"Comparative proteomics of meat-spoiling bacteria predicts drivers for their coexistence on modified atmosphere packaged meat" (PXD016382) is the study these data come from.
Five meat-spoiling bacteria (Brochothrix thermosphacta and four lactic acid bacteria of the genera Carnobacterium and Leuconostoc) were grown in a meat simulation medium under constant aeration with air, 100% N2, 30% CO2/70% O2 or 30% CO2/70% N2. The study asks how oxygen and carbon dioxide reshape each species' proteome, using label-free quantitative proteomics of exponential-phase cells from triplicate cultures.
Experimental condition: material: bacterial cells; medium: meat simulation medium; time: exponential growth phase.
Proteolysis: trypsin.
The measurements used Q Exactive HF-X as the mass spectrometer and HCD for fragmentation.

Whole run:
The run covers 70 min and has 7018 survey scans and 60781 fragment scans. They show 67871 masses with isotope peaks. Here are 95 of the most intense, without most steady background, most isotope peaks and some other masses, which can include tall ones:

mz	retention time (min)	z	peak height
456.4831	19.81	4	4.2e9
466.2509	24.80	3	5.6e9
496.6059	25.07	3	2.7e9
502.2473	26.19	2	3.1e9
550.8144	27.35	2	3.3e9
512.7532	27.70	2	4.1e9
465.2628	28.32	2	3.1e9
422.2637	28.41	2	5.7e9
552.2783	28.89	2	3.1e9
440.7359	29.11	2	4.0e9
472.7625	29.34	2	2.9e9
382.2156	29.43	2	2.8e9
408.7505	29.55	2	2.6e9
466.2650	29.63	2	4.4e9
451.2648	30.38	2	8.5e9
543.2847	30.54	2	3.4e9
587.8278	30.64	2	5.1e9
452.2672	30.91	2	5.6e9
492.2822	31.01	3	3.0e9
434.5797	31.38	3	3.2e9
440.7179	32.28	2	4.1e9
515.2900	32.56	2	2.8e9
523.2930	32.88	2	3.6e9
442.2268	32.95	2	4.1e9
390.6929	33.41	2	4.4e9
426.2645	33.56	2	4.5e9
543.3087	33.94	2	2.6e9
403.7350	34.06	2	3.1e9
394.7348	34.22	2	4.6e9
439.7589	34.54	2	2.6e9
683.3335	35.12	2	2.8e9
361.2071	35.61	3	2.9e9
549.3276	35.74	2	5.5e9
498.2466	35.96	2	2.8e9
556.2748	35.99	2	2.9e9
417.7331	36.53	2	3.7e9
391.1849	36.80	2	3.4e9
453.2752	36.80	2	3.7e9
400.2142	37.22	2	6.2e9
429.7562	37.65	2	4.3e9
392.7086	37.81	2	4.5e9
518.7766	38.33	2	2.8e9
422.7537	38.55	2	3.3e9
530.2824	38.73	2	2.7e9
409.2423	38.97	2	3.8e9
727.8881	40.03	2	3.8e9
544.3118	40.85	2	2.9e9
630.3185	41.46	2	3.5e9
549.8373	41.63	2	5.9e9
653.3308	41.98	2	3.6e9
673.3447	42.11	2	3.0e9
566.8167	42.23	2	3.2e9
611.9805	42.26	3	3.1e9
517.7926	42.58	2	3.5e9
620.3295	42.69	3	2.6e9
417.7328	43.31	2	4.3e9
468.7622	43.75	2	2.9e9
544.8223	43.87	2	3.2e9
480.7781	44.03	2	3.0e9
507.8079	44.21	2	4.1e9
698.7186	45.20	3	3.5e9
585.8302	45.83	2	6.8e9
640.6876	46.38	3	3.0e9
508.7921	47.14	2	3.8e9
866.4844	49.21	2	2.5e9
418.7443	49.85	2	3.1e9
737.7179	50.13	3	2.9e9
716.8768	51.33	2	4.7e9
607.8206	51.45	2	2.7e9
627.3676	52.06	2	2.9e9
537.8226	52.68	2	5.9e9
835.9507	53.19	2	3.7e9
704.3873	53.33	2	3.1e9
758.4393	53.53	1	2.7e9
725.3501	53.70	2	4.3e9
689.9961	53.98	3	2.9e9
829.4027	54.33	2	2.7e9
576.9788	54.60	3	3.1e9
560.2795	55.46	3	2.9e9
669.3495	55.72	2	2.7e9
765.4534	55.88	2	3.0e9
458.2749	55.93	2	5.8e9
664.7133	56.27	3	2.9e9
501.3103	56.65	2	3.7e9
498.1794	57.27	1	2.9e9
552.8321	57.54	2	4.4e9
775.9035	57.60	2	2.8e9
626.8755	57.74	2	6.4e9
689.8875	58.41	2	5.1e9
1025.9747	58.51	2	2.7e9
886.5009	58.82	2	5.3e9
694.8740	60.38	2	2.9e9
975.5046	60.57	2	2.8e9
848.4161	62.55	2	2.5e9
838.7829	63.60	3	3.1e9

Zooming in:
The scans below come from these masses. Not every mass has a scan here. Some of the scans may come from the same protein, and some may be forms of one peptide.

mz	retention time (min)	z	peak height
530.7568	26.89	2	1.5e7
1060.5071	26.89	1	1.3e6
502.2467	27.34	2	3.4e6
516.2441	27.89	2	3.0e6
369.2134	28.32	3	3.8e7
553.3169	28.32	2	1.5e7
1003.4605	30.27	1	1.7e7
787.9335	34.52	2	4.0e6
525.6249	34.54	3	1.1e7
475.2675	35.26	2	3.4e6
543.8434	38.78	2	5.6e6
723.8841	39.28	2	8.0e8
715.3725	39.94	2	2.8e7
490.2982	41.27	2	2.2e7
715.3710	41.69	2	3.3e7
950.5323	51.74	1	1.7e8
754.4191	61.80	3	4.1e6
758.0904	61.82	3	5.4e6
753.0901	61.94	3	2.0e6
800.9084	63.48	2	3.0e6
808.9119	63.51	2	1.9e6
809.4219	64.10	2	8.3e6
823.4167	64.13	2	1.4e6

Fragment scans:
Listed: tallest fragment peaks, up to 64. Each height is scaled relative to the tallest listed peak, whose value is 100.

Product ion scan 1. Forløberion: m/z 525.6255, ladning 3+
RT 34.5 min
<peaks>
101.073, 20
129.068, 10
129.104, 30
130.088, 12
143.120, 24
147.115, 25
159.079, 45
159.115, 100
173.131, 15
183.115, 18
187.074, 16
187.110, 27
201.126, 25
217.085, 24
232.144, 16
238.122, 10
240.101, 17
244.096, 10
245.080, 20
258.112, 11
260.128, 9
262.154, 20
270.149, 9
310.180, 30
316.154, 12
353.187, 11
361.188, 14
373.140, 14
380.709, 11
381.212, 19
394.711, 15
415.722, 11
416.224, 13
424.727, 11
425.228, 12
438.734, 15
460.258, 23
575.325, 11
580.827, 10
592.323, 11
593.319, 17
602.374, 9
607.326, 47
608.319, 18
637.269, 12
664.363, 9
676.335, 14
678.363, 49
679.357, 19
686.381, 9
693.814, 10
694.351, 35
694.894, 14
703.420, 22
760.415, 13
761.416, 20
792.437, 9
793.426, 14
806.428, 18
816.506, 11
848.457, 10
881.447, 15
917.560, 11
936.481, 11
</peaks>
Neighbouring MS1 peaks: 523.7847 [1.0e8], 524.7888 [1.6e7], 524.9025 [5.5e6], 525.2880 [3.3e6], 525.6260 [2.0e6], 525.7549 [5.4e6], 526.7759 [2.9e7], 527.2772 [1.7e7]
Shortlist:
1. SVEVDQTLTGNGVKK - secure
From: Aldehyde-alcohol dehydrogenase (adhE, A0ABS7V234)
Peak assignments: 159.115 a2+, 129.104 y1-H2O+, 187.110 b2+, 147.115 y1+, 703.420 y7+, 101.073 imm Q, 130.088 y1-NH3+, 316.154 b3+, 816.506 y8+, 917.560 y9+, 580.827 y11++, 602.374 y6+
Another precursor seems to contribute: DEQAFVEGR (2+), giving 232.144 y2+, 245.080 b2+, 361.188 y3+, 373.140 b3+, 460.258 y4+, 607.326 y5+, 678.363 y6+, 806.428 y7+

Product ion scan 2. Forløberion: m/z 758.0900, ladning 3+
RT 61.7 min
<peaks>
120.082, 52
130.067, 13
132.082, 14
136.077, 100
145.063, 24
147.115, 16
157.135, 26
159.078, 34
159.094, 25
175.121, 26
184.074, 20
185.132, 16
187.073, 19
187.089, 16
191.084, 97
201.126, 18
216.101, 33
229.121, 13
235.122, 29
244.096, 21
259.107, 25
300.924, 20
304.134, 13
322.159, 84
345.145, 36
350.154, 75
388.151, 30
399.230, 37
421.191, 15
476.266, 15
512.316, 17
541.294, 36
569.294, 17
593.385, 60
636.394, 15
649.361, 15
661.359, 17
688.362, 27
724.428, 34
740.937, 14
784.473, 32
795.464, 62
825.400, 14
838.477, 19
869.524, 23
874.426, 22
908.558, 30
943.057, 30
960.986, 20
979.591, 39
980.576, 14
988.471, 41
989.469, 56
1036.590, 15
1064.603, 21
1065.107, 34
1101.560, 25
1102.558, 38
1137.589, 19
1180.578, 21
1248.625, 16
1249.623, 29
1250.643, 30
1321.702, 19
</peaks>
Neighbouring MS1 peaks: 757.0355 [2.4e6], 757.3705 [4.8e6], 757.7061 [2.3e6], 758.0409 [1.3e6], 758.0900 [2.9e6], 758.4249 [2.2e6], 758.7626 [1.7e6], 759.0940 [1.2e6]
Shortlist:
1. (+43.01)-TGGEFGLPHGLAIAIAMPHVIK - probable
From: Aldehyde-alcohol dehydrogenase (adhE, A0ABS7V234)
Peak assignments: 795.464 y7+, 593.385 y5+, 120.082 imm F, 979.591 y9+, 1065.107 y21++ isotope, 724.428 y6+, 784.473 y15++, 388.151 b4+, 943.057 y18++, 908.558 y8+, 259.107 b3+, 145.063 b1+, 869.524 y17++, 244.096 internal GGE, 1064.603 y21++, 1180.578 b12+, 184.074 b2-H2O+, 147.115 y1+, 476.266 internal PHGLA

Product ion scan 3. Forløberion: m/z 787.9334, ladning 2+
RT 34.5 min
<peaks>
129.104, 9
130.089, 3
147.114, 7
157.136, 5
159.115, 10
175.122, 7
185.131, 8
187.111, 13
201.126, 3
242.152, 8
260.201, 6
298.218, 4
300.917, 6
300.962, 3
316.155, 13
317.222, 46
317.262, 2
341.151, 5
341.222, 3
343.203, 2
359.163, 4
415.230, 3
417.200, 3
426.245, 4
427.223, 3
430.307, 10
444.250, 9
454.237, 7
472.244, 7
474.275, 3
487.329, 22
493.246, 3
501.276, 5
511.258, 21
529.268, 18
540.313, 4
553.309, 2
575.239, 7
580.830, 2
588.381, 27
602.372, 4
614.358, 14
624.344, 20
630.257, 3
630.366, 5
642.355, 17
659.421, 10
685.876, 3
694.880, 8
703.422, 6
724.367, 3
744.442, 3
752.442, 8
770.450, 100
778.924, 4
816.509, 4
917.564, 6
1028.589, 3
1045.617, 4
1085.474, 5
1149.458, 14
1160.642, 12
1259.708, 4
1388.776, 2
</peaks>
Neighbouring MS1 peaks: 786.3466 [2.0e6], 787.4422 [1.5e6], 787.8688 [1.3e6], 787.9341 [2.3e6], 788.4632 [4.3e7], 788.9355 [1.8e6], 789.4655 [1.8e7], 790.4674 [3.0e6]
The same neutral mass as scan 1, in a different charge state and at about the same time. The peaks in common include scan 1's b2+, b3+, y1+, y6+, y7+, y8+, y9+ and y11++.
Shortlist:
1. SVEVDQTLTGNGVKK - secure
From: Aldehyde-alcohol dehydrogenase (adhE, A0ABS7V234)
Peak assignments: 316.155 b3+, 187.111 b2+, 1160.642 y11+, 159.115 a2+, 129.104 y1-H2O+, 694.880 y13++, 147.114 y1+, 917.564 y9+, 703.422 y7+, 630.366 y12++, 778.924 p-H2O++, 1045.617 y10+, 816.509 y8+, 602.372 y6+, 1259.708 y12+, 415.230 b4+, 685.876 y13-H2O++, 1028.589 y10-NH3+, 130.089 y1-NH3+, 343.203 y7-H2O++, 1388.776 y13+, 580.830 y11++

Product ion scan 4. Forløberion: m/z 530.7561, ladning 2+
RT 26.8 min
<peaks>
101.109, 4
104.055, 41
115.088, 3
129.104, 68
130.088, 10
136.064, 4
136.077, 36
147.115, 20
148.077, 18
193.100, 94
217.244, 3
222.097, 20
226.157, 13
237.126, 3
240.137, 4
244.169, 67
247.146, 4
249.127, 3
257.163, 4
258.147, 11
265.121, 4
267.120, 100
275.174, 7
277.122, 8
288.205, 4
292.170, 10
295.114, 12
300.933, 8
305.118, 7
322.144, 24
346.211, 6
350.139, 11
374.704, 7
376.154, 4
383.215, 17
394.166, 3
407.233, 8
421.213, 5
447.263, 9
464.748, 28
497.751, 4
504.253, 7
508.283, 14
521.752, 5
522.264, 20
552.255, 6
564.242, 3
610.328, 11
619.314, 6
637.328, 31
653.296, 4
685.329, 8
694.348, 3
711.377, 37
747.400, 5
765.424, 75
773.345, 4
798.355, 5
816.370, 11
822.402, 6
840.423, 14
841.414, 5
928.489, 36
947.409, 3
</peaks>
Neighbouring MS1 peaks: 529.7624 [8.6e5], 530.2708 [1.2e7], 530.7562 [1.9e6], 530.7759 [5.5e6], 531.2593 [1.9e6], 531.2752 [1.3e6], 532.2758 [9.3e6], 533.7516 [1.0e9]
Shortlist:
1. (+57.02)-YETYTAQK - probable
From: Aldehyde-alcohol dehydrogenase (adhE, A0ABS7V234)
Peak assignments: 193.100 a1+, 129.104 y1-H2O+, 711.377 y6+, 136.077 imm Y, 322.144 a2+, 147.115 y1+, 840.423 y7+, 610.328 y5+, 258.147 y2-NH3+, 350.139 b2+, 130.088 y1-NH3+, 447.263 y4+, 275.174 y2+, 346.211 y3+, 521.752 p-H2O++, 101.109 imm K, 376.154 internal ETY-H2O, 257.163 y2-H2O+, 394.166 internal ETY, 694.348 y6-NH3+

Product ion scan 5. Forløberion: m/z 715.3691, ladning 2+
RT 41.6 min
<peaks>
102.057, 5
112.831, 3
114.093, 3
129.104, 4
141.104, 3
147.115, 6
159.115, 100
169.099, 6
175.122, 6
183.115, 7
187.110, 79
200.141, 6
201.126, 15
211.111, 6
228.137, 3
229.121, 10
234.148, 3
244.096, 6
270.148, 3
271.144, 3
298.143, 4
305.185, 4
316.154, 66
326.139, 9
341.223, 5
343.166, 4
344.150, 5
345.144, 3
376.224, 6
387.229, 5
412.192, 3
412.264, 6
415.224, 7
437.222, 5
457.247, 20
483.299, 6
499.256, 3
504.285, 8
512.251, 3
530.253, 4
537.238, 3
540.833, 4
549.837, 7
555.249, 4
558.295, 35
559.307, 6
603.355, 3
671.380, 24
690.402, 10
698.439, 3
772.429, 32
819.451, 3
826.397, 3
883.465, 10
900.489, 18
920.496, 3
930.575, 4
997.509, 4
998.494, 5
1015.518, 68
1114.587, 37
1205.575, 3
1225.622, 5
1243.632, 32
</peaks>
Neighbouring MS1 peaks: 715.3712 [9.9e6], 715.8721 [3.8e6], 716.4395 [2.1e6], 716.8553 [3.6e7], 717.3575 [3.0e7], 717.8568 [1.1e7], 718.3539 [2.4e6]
Relative to scan 3, the neutral mass is about 145.13 Da lighter. Recurring here: that scan's b2+, b3+, b4+ and y1+. Moved by the same mass: scan 3's y6+ to 457.247 (y5+ here), y7+ to 558.295 (y6+ here), y8+ to 671.380 (y7+ here), y9+ to 772.429 (y8+ here), y10+ to 900.489 (y9+ here).
Shortlist:
1. SVEVDQTLTGN(-17.03)GVK - favoured
From: Aldehyde-alcohol dehydrogenase (adhE, A0ABS7V234), if the peptide is right
Peak assignments: 159.115 a2+, 187.110 b2+, 1015.518 y10+, 316.154 b3+, 1114.587 y11+, 558.295 y6+, 772.429 y8+, 1243.632 y12+, 671.380 y7+, 457.247 y5+, 900.489 y9+, 201.126 internal VE-CO, 229.121 internal VE, 883.465 y9-NH3+, 326.139 internal EVD-H2O, 415.224 b4+, 244.096 internal DQ, 147.115 y1+, 169.099 b2-H2O+, 211.111 internal VE-H2O, 1225.622 y12-H2O+, 998.494 y10-NH3+, 102.057 imm E, 344.150 internal EVD, 387.229 a4+, 530.253 b5+, 298.143 b3-H2O+, 997.509 y10-H2O+, 129.104 y1-H2O+, 343.166 internal VDQ, 499.256 y10-H2O++, 345.144 internal DQT

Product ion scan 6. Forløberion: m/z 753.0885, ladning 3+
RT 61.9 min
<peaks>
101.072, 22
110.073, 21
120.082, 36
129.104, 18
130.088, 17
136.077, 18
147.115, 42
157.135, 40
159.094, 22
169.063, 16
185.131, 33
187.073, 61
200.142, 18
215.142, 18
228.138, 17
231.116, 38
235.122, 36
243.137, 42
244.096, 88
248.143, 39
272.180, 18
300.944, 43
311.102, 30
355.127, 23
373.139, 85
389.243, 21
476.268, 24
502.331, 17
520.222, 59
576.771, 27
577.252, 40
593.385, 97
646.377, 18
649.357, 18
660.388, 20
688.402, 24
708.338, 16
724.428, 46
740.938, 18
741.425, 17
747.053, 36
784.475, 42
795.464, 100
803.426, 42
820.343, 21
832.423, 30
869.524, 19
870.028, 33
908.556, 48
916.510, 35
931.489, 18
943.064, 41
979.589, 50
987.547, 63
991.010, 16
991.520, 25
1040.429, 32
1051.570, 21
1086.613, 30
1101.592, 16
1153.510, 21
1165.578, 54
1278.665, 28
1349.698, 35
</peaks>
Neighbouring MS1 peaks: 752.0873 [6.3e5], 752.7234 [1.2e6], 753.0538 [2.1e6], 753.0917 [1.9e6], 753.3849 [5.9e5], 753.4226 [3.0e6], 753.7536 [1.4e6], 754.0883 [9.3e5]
Shortlist:
1. T(+27.99)GGEFGLPHGLAIAIAMPHVIK - uncertain
2. (+27.99)-TGGEFGLPHGLAIAIAMPHVIK - uncertain
From: Aldehyde-alcohol dehydrogenase (adhE, A0ABS7V234)
Peak assignments (top candidate): 795.464 y7+, 593.385 y5+, 244.096 b3+, 373.139 b4+, 187.073 b2+, 1165.578 b12+, 979.589 y9+, 908.556 y8+, 724.428 y6+, 147.115 y1+, 784.475 y15++, 943.064 y18++, 157.135 internal LA-CO, 235.122 internal PH, 120.082 imm F, 1349.698 b14+, 185.131 internal LA, 870.028 y17++ isotope, 1278.665 b13+, 476.268 internal PHGLA, 355.127 b4-H2O+, 110.073 imm H, 869.524 y17++, 129.104 y1-H2O+, 130.088 y1-NH3+, 169.063 b2-H2O+

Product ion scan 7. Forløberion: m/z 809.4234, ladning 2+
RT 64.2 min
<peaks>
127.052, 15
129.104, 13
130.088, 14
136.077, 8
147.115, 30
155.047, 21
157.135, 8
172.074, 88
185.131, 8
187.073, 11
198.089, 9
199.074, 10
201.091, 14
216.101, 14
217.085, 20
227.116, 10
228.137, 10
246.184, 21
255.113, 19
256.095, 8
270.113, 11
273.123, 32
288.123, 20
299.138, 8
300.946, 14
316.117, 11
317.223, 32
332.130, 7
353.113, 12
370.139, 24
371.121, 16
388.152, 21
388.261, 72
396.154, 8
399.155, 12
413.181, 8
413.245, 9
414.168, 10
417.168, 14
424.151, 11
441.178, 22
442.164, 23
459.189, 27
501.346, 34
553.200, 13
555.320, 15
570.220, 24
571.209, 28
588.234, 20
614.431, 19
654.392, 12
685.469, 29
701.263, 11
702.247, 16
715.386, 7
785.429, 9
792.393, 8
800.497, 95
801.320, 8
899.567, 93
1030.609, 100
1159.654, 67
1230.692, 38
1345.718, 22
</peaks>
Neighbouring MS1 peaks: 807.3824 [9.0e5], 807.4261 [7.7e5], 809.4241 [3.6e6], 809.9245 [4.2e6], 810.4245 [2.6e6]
Shortlist:
1. GNTDAEMVDALIAAVK - secure
From: Aldehyde-alcohol dehydrogenase (adhE, A0ABS7V234)
Peak assignments: 1030.609 y10+, 800.497 y8+, 899.567 y9+, 172.074 b2+, 388.261 y4+, 1159.654 y11+, 1230.692 y12+, 501.346 y5+, 273.123 b3+, 317.223 y3+, 147.115 y1+, 685.469 y7+, 571.209 b6-NH3+, 459.189 b5+, 370.139 b4-H2O+, 570.220 b6-H2O+, 442.164 b5-NH3+, 1345.718 y13+, 441.178 b5-H2O+, 388.152 b4+, 155.047 b2-NH3+, 246.184 y2+, 588.234 b6+, 288.123 internal TDA, 217.085 internal TD, 614.431 y6+, 255.113 b3-H2O+, 702.247 b7-NH3+, 371.121 b4-NH3+, 417.168 internal TDAE, 130.088 y1-NH3+, 201.091 internal AE, 216.101 internal NT, 129.104 y1-H2O+, 270.113 internal TDA-H2O, 701.263 b7-H2O+, 187.073 internal DA, 316.117 internal DAE, 199.074 internal TD-H2O, 198.089 internal NT-H2O, 413.245 internal DALI, 185.131 internal AL, 256.095 b3-NH3+, 801.320 b8-NH3+, 157.135 internal AL-CO, 332.130 internal AEM

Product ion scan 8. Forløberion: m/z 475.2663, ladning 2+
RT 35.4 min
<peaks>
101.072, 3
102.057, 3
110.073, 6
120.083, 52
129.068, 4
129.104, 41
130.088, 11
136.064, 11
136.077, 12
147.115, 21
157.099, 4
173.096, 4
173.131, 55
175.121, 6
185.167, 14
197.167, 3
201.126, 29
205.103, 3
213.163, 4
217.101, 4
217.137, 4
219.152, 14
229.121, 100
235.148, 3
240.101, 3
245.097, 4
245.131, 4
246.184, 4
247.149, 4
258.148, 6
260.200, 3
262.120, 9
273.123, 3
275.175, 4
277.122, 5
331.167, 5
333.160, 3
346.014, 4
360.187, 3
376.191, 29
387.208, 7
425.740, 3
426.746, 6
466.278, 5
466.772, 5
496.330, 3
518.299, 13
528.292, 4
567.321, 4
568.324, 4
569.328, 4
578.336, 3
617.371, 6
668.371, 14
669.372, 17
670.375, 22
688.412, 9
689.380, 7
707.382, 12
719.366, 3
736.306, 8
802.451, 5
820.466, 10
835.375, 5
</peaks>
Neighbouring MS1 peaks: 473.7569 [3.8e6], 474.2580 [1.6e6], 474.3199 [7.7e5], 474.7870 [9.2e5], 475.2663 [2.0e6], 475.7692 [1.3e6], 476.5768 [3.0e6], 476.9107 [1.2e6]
Shortlist:
1. FNAVTGNVK - secure
From: Aldehyde-alcohol dehydrogenase (adhE, A0ABS7V234)
Peak assignments: 120.083 imm F, 129.104 y1-H2O+, 147.115 y1+, 518.299 y5+, 130.088 y1-NH3+, 262.120 b2+, 688.412 y7+, 617.371 y6+, 802.451 y8+, 246.184 y2+, 245.097 b2-NH3+, 333.160 b3+

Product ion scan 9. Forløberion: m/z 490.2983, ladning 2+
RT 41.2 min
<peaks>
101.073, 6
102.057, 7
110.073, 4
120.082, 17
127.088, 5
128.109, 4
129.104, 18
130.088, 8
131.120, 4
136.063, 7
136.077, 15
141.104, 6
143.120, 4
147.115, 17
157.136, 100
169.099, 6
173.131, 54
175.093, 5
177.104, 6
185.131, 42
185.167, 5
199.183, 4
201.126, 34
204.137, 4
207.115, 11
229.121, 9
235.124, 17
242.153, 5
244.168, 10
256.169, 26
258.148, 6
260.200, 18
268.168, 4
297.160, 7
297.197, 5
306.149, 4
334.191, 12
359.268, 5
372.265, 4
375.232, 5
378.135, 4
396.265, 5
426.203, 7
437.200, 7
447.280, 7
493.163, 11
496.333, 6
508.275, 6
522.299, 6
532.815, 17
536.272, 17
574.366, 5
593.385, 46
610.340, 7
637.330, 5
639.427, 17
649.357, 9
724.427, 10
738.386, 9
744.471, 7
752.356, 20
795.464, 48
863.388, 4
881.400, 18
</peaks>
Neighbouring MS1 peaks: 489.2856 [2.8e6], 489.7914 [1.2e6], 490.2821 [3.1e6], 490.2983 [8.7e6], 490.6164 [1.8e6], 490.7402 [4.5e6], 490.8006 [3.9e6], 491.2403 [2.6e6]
Compared with scan 2, this peptide measures about 1292.67 Da lighter. Recurring here: scan 2's y1+, y5+, y6+ and y7+.
Shortlist:
1. AIAMPHVIK - secure
From: Aldehyde-alcohol dehydrogenase (adhE, A0ABS7V234)
Peak assignments: 157.136 a2+, 795.464 y7+, 593.385 y5+, 185.131 b2+, 256.169 b3+, 129.104 y1-H2O+, 260.200 y2+, 235.124 internal PH, 147.115 y1+, 334.191 internal PHV, 724.427 y6+, 130.088 y1-NH3+, 447.280 internal PHVI, 437.200 internal AMPH, 496.333 y4+, 359.268 y3+, 297.197 y5++, 110.073 imm H

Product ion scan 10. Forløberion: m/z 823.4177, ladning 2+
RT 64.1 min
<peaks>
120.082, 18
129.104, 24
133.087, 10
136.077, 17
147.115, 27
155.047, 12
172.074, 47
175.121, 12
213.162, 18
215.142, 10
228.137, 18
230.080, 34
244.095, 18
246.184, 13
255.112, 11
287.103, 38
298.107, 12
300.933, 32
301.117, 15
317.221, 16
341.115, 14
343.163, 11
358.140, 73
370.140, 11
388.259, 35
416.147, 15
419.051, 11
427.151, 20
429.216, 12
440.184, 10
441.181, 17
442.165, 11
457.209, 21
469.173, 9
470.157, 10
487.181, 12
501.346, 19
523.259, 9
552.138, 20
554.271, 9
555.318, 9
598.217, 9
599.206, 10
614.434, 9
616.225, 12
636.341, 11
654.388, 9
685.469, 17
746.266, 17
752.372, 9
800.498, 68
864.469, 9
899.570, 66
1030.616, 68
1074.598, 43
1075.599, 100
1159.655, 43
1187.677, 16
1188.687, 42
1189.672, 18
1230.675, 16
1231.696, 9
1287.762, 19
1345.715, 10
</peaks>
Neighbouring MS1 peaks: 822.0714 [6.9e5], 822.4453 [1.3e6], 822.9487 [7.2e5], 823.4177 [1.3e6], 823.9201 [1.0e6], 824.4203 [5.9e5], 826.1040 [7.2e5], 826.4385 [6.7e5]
Compared with scan 7, this peptide measures about 27.99 Da heavier. The peaks in common include that scan's y6+, y7+, y8+, y9+, y10+, y11+, y12+ and y13+. Moved by the same mass: that scan's b3+ to 301.117, b4+ to 416.147, b5+ to 487.181, b6+ to 616.225.
Shortlist:
1. GNT(+27.99)DAEMVDALIAAVK - probable
From: Aldehyde-alcohol dehydrogenase (adhE, A0ABS7V234)
Peak assignments: 800.498 y8+, 1030.616 y10+, 899.570 y9+, 172.074 b2+, 1159.655 y11+, 388.259 y4+, 147.115 y1+, 129.104 y1-H2O+, 501.346 y5+, 244.095 internal NT(+27.99), 685.469 y7+, 1230.675 y12+, 317.221 y3+, 301.117 b3+, 416.147 b4+, 246.184 y2+, 155.047 b2-NH3+, 616.225 b6+, 487.181 b5+, 470.157 b5-NH3+, 599.206 b6-NH3+, 1345.715 y13+, 598.217 b6-H2O+, 469.173 b5-H2O+, 614.434 y6+

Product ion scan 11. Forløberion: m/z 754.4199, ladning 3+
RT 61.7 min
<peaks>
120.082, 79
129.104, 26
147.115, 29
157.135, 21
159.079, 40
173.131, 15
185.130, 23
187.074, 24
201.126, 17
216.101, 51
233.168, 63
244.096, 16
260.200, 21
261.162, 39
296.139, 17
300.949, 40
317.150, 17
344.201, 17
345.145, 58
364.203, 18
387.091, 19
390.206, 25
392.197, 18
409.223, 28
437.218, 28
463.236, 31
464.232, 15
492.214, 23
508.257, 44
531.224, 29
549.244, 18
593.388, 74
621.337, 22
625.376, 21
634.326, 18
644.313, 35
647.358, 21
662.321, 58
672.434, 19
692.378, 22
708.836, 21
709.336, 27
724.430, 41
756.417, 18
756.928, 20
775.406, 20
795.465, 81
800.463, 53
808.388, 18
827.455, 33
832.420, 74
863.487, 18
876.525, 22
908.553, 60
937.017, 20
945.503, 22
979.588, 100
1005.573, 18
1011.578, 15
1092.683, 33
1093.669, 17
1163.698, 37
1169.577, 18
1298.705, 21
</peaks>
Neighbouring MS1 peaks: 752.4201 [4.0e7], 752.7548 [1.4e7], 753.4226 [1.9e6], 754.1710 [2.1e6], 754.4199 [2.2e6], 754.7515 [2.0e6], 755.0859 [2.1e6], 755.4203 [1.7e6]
Shortlist: unidentified

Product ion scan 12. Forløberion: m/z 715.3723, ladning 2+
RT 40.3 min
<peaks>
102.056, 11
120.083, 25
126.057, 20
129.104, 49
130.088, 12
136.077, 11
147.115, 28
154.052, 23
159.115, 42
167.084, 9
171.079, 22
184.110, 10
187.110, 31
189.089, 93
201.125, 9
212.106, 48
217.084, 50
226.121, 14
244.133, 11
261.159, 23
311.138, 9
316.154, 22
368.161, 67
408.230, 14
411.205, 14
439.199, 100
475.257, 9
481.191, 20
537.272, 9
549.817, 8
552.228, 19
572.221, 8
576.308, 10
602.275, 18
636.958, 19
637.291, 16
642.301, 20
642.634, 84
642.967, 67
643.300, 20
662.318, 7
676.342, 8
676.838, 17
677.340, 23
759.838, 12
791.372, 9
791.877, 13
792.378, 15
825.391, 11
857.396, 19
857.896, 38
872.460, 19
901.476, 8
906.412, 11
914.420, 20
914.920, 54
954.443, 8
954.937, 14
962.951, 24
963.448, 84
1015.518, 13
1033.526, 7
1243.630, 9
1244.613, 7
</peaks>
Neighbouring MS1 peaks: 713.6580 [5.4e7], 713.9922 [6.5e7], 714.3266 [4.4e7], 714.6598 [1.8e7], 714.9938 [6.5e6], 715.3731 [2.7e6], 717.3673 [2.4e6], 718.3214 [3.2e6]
Shortlist:
1. SVEVDQTLTGN(-17.03)GVK - outside chance
2. SVEVDQ(-17.03)TLTGNGVK - outside chance
From: Aldehyde-alcohol dehydrogenase (adhE, A0ABS7V234), if the peptide is right
Peak assignments (top candidate): 129.104 y1-H2O+, 159.115 a2+, 187.110 b2+, 147.115 y1+, 316.154 b3+, 1015.518 y10+, 130.088 y1-NH3+, 102.056 imm E, 1243.630 y12+

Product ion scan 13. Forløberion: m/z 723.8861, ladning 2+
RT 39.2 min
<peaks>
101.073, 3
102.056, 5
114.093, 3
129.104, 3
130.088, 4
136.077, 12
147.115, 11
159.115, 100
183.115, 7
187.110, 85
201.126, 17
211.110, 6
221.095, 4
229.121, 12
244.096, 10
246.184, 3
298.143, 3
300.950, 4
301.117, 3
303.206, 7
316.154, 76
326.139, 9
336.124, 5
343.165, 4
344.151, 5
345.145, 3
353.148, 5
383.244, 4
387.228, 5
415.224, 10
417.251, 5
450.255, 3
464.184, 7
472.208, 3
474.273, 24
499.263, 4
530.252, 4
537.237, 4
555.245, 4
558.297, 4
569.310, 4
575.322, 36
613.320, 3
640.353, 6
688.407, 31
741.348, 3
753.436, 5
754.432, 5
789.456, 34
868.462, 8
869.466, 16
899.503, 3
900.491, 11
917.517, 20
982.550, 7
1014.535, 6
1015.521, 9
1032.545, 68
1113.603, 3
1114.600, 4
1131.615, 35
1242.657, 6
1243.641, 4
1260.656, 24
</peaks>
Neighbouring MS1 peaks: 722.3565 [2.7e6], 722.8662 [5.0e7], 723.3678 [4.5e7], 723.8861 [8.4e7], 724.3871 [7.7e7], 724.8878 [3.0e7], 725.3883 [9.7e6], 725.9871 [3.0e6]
Against scan 3, the neutral mass is about 128.09 Da lighter. The peaks in common include scan 3's b2+, b3+, b4+ and y1+. Shifted by that mass: scan 3's y6+ to 474.273 (y5+ here), y7+ to 575.322 (y6+ here), y8+ to 688.407 (y7+ here), y9+ to 789.456 (y8+ here), y10+ to 917.517 (y9+ here).
Shortlist:
1. SVEVDQTLTGNGVK - secure
From: Aldehyde-alcohol dehydrogenase (adhE, A0ABS7V234)
Peak assignments: 159.115 a2+, 187.110 b2+, 316.154 b3+, 1032.545 y10+, 575.322 y6+, 1131.615 y11+, 789.456 y8+, 688.407 y7+, 1260.656 y12+, 474.273 y5+, 917.517 y9+, 201.126 internal VE-CO, 229.121 internal VE, 147.115 y1+, 900.491 y9-NH3+, 244.096 internal DQ, 415.224 b4+, 1015.521 y10-NH3+, 326.139 internal EVD-H2O, 303.206 y3+, 1242.657 y12-H2O+, 211.110 internal VE-H2O, 1014.535 y10-H2O+, 417.251 y4+, 344.151 internal EVD, 387.228 a4+, 102.056 imm E, 343.165 internal VDQ, 130.088 y1-NH3+, 1243.641 y12-NH3+, 530.252 b5+, 558.297 y6-NH3+, 298.143 b3-H2O+, 899.503 y9-H2O+, 345.145 internal DQT, 741.348 b7-H2O+, 129.104 y1-H2O+, 101.073 imm Q, 450.255 y9-H2O++, 472.208 internal EVDQ, 246.184 y2+, 1113.603 y11-H2O+
Another precursor seems to contribute: YGDQIDIAADHVK (2+), giving 221.095 b2+, 336.124 b3+, 383.244 y3+, 464.184 b4+, 569.310 y5+, 640.353 y6+, 753.436 y7+, 868.462 y8+

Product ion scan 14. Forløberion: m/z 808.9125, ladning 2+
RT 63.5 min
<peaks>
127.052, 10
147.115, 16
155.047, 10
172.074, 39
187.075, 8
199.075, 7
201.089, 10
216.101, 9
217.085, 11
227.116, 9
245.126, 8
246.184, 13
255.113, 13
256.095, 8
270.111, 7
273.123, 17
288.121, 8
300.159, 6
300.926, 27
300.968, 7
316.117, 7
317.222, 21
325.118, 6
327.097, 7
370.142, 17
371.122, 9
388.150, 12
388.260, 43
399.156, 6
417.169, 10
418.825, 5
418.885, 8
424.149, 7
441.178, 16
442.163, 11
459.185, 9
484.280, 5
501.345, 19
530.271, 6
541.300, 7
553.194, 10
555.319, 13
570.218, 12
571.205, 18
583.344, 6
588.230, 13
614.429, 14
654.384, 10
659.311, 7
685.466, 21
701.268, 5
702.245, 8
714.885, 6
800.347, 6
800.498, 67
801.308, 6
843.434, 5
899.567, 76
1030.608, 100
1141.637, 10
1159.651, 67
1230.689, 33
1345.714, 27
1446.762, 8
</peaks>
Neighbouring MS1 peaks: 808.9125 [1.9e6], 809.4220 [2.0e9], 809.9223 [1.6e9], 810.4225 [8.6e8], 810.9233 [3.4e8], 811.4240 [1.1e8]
Shortlist: not identified

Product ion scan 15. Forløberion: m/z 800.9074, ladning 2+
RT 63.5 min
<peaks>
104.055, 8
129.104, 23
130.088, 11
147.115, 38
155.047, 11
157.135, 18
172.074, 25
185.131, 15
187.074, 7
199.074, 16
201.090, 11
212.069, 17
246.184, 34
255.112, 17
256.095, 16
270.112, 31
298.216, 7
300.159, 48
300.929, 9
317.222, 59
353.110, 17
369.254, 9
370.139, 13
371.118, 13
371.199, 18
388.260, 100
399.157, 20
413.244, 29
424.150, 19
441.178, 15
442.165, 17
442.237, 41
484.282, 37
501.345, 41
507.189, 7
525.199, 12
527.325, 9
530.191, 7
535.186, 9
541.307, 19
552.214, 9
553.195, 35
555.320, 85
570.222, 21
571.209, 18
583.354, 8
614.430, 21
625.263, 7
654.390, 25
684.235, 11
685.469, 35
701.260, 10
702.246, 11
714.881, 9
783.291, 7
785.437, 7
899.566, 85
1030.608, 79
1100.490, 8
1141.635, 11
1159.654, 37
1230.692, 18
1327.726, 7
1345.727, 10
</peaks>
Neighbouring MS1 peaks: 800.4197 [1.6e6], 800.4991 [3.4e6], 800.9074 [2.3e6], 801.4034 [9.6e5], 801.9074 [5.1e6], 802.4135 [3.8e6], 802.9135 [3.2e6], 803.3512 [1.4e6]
Shortlist:
1. GN(-17.03)TDAEMVDALIAAVK - uncertain
From: Aldehyde-alcohol dehydrogenase (adhE, A0ABS7V234), if the peptide is right
Peak assignments: 388.260 y4+, 899.566 y9+, 1030.608 y10+, 317.222 y3+, 300.159 internal DAL, 501.345 y5+, 147.115 y1+, 1159.654 y11+, 685.469 y7+, 553.195 b6-H2O+, 246.184 y2+, 413.244 internal DALI, 129.104 y1-H2O+, 614.430 y6+, 424.150 b5-H2O+, 157.135 internal AL-CO, 1230.692 y12+, 571.209 b6+, 442.165 b5+, 353.110 b4-H2O+, 256.095 b3+, 199.074 internal N(-17.03)T, 185.131 internal AL, 201.090 internal AE, 1141.635 y11-H2O+, 684.235 b7-H2O+, 702.246 b7+, 155.047 b2+, 130.088 y1-NH3+, 1345.727 y13+, 714.881 y14-H2O++, 369.254 internal ALIA, 104.055 imm M, 187.074 internal DA, 298.216 internal ALI

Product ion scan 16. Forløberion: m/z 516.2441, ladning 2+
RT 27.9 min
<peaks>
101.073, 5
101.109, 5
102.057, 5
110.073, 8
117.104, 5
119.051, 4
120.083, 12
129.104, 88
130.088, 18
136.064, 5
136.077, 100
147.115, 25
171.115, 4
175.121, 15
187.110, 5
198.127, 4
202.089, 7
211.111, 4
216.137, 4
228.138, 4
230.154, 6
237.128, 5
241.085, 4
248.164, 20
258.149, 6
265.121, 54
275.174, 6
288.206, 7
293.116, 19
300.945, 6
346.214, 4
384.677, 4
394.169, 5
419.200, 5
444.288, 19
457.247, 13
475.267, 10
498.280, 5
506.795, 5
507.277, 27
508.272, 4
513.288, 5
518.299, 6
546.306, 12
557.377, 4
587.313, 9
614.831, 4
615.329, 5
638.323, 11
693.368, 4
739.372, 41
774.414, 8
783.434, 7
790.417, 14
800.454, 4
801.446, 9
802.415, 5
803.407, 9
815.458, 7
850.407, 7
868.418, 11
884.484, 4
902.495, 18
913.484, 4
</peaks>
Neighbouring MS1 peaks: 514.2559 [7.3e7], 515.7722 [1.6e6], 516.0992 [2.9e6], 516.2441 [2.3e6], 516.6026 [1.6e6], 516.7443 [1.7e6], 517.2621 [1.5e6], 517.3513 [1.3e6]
Against scan 4, this peptide measures about 29.02 Da lighter. Recurring here: that scan's y1+, y2+ and y3+.
Shortlist:
1. YETYT(+27.99)AQK - probable
From: Aldehyde-alcohol dehydrogenase (adhE, A0ABS7V234)
Peak assignments: 136.077 imm Y, 129.104 y1-H2O+, 265.121 a2+, 739.372 y6+, 147.115 y1+, 293.116 b2+, 130.088 y1-NH3+, 457.247 y4-H2O+, 868.418 y7+, 638.323 y5+, 850.407 y7-H2O+, 275.174 y2+, 258.149 y2-NH3+, 101.109 imm K, 101.073 imm Q, 102.057 imm E, 394.169 b3+, 346.214 y3+

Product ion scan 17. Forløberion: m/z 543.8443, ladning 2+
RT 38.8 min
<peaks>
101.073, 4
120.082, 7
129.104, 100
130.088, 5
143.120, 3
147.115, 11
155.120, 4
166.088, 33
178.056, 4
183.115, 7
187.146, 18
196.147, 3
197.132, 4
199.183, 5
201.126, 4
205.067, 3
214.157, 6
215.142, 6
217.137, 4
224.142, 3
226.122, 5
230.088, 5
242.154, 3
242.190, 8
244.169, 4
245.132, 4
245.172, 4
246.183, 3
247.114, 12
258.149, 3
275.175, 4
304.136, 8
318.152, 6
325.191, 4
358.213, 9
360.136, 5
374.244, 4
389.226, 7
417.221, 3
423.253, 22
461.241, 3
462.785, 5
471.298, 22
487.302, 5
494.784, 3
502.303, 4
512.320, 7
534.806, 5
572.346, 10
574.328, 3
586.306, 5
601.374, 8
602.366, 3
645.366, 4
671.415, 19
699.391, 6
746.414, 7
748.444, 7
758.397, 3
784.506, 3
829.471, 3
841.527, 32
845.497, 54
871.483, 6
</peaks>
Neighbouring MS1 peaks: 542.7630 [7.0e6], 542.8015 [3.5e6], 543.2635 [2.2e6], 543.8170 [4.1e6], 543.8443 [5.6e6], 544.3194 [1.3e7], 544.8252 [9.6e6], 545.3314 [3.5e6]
Shortlist:
1. KIPMQTKIK - favoured
From: Segregation and condensation protein A (scpA, A0AAW8R739, Carnobacterium divergens), if the peptide is right
Peak assignments: 129.104 y1-H2O+, 845.497 y7+, 423.253 y7++, 147.115 y1+, 358.213 internal QTK, 242.190 b2+, 748.444 y6+, 699.391 b6+, 586.306 internal PMQTK, 130.088 y1-NH3+, 245.172 y4++, 101.073 imm Q
Another precursor seems to contribute: VM(+15.99)GIVTPQVK (2+), giving 246.183 y2+, 247.114 b2+, 304.136 b3+, 374.244 y3+, 417.221 b4+, 471.298 y4+, 572.346 y5+, 671.415 y6+

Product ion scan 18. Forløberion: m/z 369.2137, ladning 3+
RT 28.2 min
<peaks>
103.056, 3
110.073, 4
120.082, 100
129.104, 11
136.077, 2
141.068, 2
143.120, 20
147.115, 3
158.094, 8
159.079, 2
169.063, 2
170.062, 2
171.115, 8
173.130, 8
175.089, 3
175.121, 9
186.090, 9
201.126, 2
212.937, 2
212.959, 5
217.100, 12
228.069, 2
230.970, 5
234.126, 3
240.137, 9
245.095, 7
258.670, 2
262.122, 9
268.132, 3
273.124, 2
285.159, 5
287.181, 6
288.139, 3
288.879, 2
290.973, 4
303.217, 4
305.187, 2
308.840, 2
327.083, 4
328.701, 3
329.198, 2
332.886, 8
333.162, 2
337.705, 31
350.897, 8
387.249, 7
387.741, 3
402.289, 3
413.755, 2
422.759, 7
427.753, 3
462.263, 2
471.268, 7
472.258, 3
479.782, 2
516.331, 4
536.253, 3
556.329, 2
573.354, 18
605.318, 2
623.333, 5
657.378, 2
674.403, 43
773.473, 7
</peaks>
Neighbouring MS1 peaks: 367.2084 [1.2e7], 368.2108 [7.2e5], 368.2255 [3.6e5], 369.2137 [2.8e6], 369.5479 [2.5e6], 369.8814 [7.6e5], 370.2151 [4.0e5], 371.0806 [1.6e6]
Against scan 8, this peptide measures about 156.10 Da heavier. Shared peaks include scan 8's b2+ and b3+. Shifted by that mass: scan 8's y1+ to 303.217 (y2+ here), y2+ to 402.289 (y3+ here), y5+ to 674.403 (y6+ here), y6+ to 773.473 (y7+ here).
Shortlist:
1. FNAVTGNVKR - secure
From: Aldehyde-alcohol dehydrogenase (adhE, A0ABS7V234)
Peak assignments: 120.082 imm F, 674.403 y6+, 337.705 y6++, 143.120 internal AV-CO, 573.354 y5+, 186.090 internal NA, 175.121 y1+, 262.122 b2+, 173.130 internal VT-CO, 171.115 internal AV, 158.094 y1-NH3+, 245.095 b2-NH3+, 471.268 y9-NH3++, 422.759 y8++, 773.473 y7+, 287.181 y5++, 285.159 internal NAV, 516.331 y4+, 303.217 y2+, 328.701 y6-H2O++, 402.289 y3+, 234.126 a2+, 201.126 internal VT, 141.068 internal TG-H2O, 657.378 y6-NH3+, 413.755 y8-H2O++, 556.329 y5-NH3+, 479.782 y9++, 159.079 internal TG, 273.124 internal TGN, 258.670 y4++, 333.162 b3+

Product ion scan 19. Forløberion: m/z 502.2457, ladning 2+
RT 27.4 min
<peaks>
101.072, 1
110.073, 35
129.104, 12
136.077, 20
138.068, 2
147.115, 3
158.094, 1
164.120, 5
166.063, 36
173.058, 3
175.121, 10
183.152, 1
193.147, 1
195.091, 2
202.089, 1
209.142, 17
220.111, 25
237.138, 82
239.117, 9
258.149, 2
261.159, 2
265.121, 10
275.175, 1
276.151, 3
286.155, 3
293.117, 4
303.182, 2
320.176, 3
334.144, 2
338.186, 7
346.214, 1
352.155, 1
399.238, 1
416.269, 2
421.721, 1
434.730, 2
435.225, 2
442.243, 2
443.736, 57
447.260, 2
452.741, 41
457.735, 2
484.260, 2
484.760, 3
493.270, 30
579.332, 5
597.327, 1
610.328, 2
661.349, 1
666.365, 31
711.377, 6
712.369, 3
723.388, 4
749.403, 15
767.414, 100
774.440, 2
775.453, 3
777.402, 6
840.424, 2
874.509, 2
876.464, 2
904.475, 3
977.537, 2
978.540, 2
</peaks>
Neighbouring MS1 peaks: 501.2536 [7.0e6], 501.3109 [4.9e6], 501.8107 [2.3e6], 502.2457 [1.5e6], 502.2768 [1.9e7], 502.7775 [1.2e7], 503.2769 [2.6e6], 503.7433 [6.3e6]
Relative to scan 16, this peptide measures about 28.00 Da lighter. Shared peaks include scan 16's b2+, y1+, y2+ and y3+. Moved by the same mass: that scan's y5+ to 610.328, y6+ to 711.377, y7+ to 840.424.
Shortlist:
1. YETYTAQK - probable
From: Aldehyde-alcohol dehydrogenase (adhE, A0ABS7V234)
Peak assignments: 136.077 imm Y, 129.104 y1-H2O+, 265.121 a2+, 711.377 y6+, 293.117 b2+, 147.115 y1+, 258.149 y2-NH3+, 840.424 y7+, 447.260 y4+, 610.328 y5+, 346.214 y3+, 101.072 imm Q, 275.175 y2+

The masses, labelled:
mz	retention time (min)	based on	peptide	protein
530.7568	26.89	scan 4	(+57.02)-YETYTAQK	adhE
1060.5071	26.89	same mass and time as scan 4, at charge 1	(+57.02)-YETYTAQK	adhE
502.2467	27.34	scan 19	YETYTAQK	adhE
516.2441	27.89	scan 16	YETYT(+27.99)AQK	adhE
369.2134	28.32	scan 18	FNAVTGNVKR	adhE
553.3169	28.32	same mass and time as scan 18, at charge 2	FNAVTGNVKR	adhE
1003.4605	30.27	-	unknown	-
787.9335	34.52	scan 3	SVEVDQTLTGNGVKK	adhE
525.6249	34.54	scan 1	SVEVDQTLTGNGVKK	adhE
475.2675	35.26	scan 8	FNAVTGNVK	adhE
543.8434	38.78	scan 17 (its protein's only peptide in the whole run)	KIPMQTKIK (uncertain)	scpA, if the peptide is right (rests on one peptide)
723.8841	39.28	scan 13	SVEVDQTLTGNGVK	adhE
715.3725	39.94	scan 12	SVEVDQTLTGN(-17.03)GVK (only a guess)	adhE, if the peptide is right
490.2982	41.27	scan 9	AIAMPHVIK	adhE
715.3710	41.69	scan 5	SVEVDQTLTGN(-17.03)GVK (uncertain)	adhE, if the peptide is right
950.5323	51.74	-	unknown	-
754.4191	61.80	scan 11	unknown	-
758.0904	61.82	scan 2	(+43.01)-TGGEFGLPHGLAIAIAMPHVIK	adhE
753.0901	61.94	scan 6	T(+27.99)GGEFGLPHGLAIAIAMPHVIK (site uncertain)	adhE
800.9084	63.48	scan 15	GN(-17.03)TDAEMVDALIAAVK (only a guess)	adhE, if the peptide is right
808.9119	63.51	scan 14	unknown	-
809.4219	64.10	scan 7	GNTDAEMVDALIAAVK	adhE
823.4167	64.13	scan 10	GNT(+27.99)DAEMVDALIAAVK	adhE

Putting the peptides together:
- Scans 1, 2, 3, 4, 6, 7, 8, 9, 10, 13, 16, 18 and 19: 8 peptides of Aldehyde-alcohol dehydrogenase (adhE, A0ABS7V234). These scans cover residues 769-800, 806-813, 826-841 and 846-860 of its 900 residues. Scans 5, 12 and 15 may belong here too.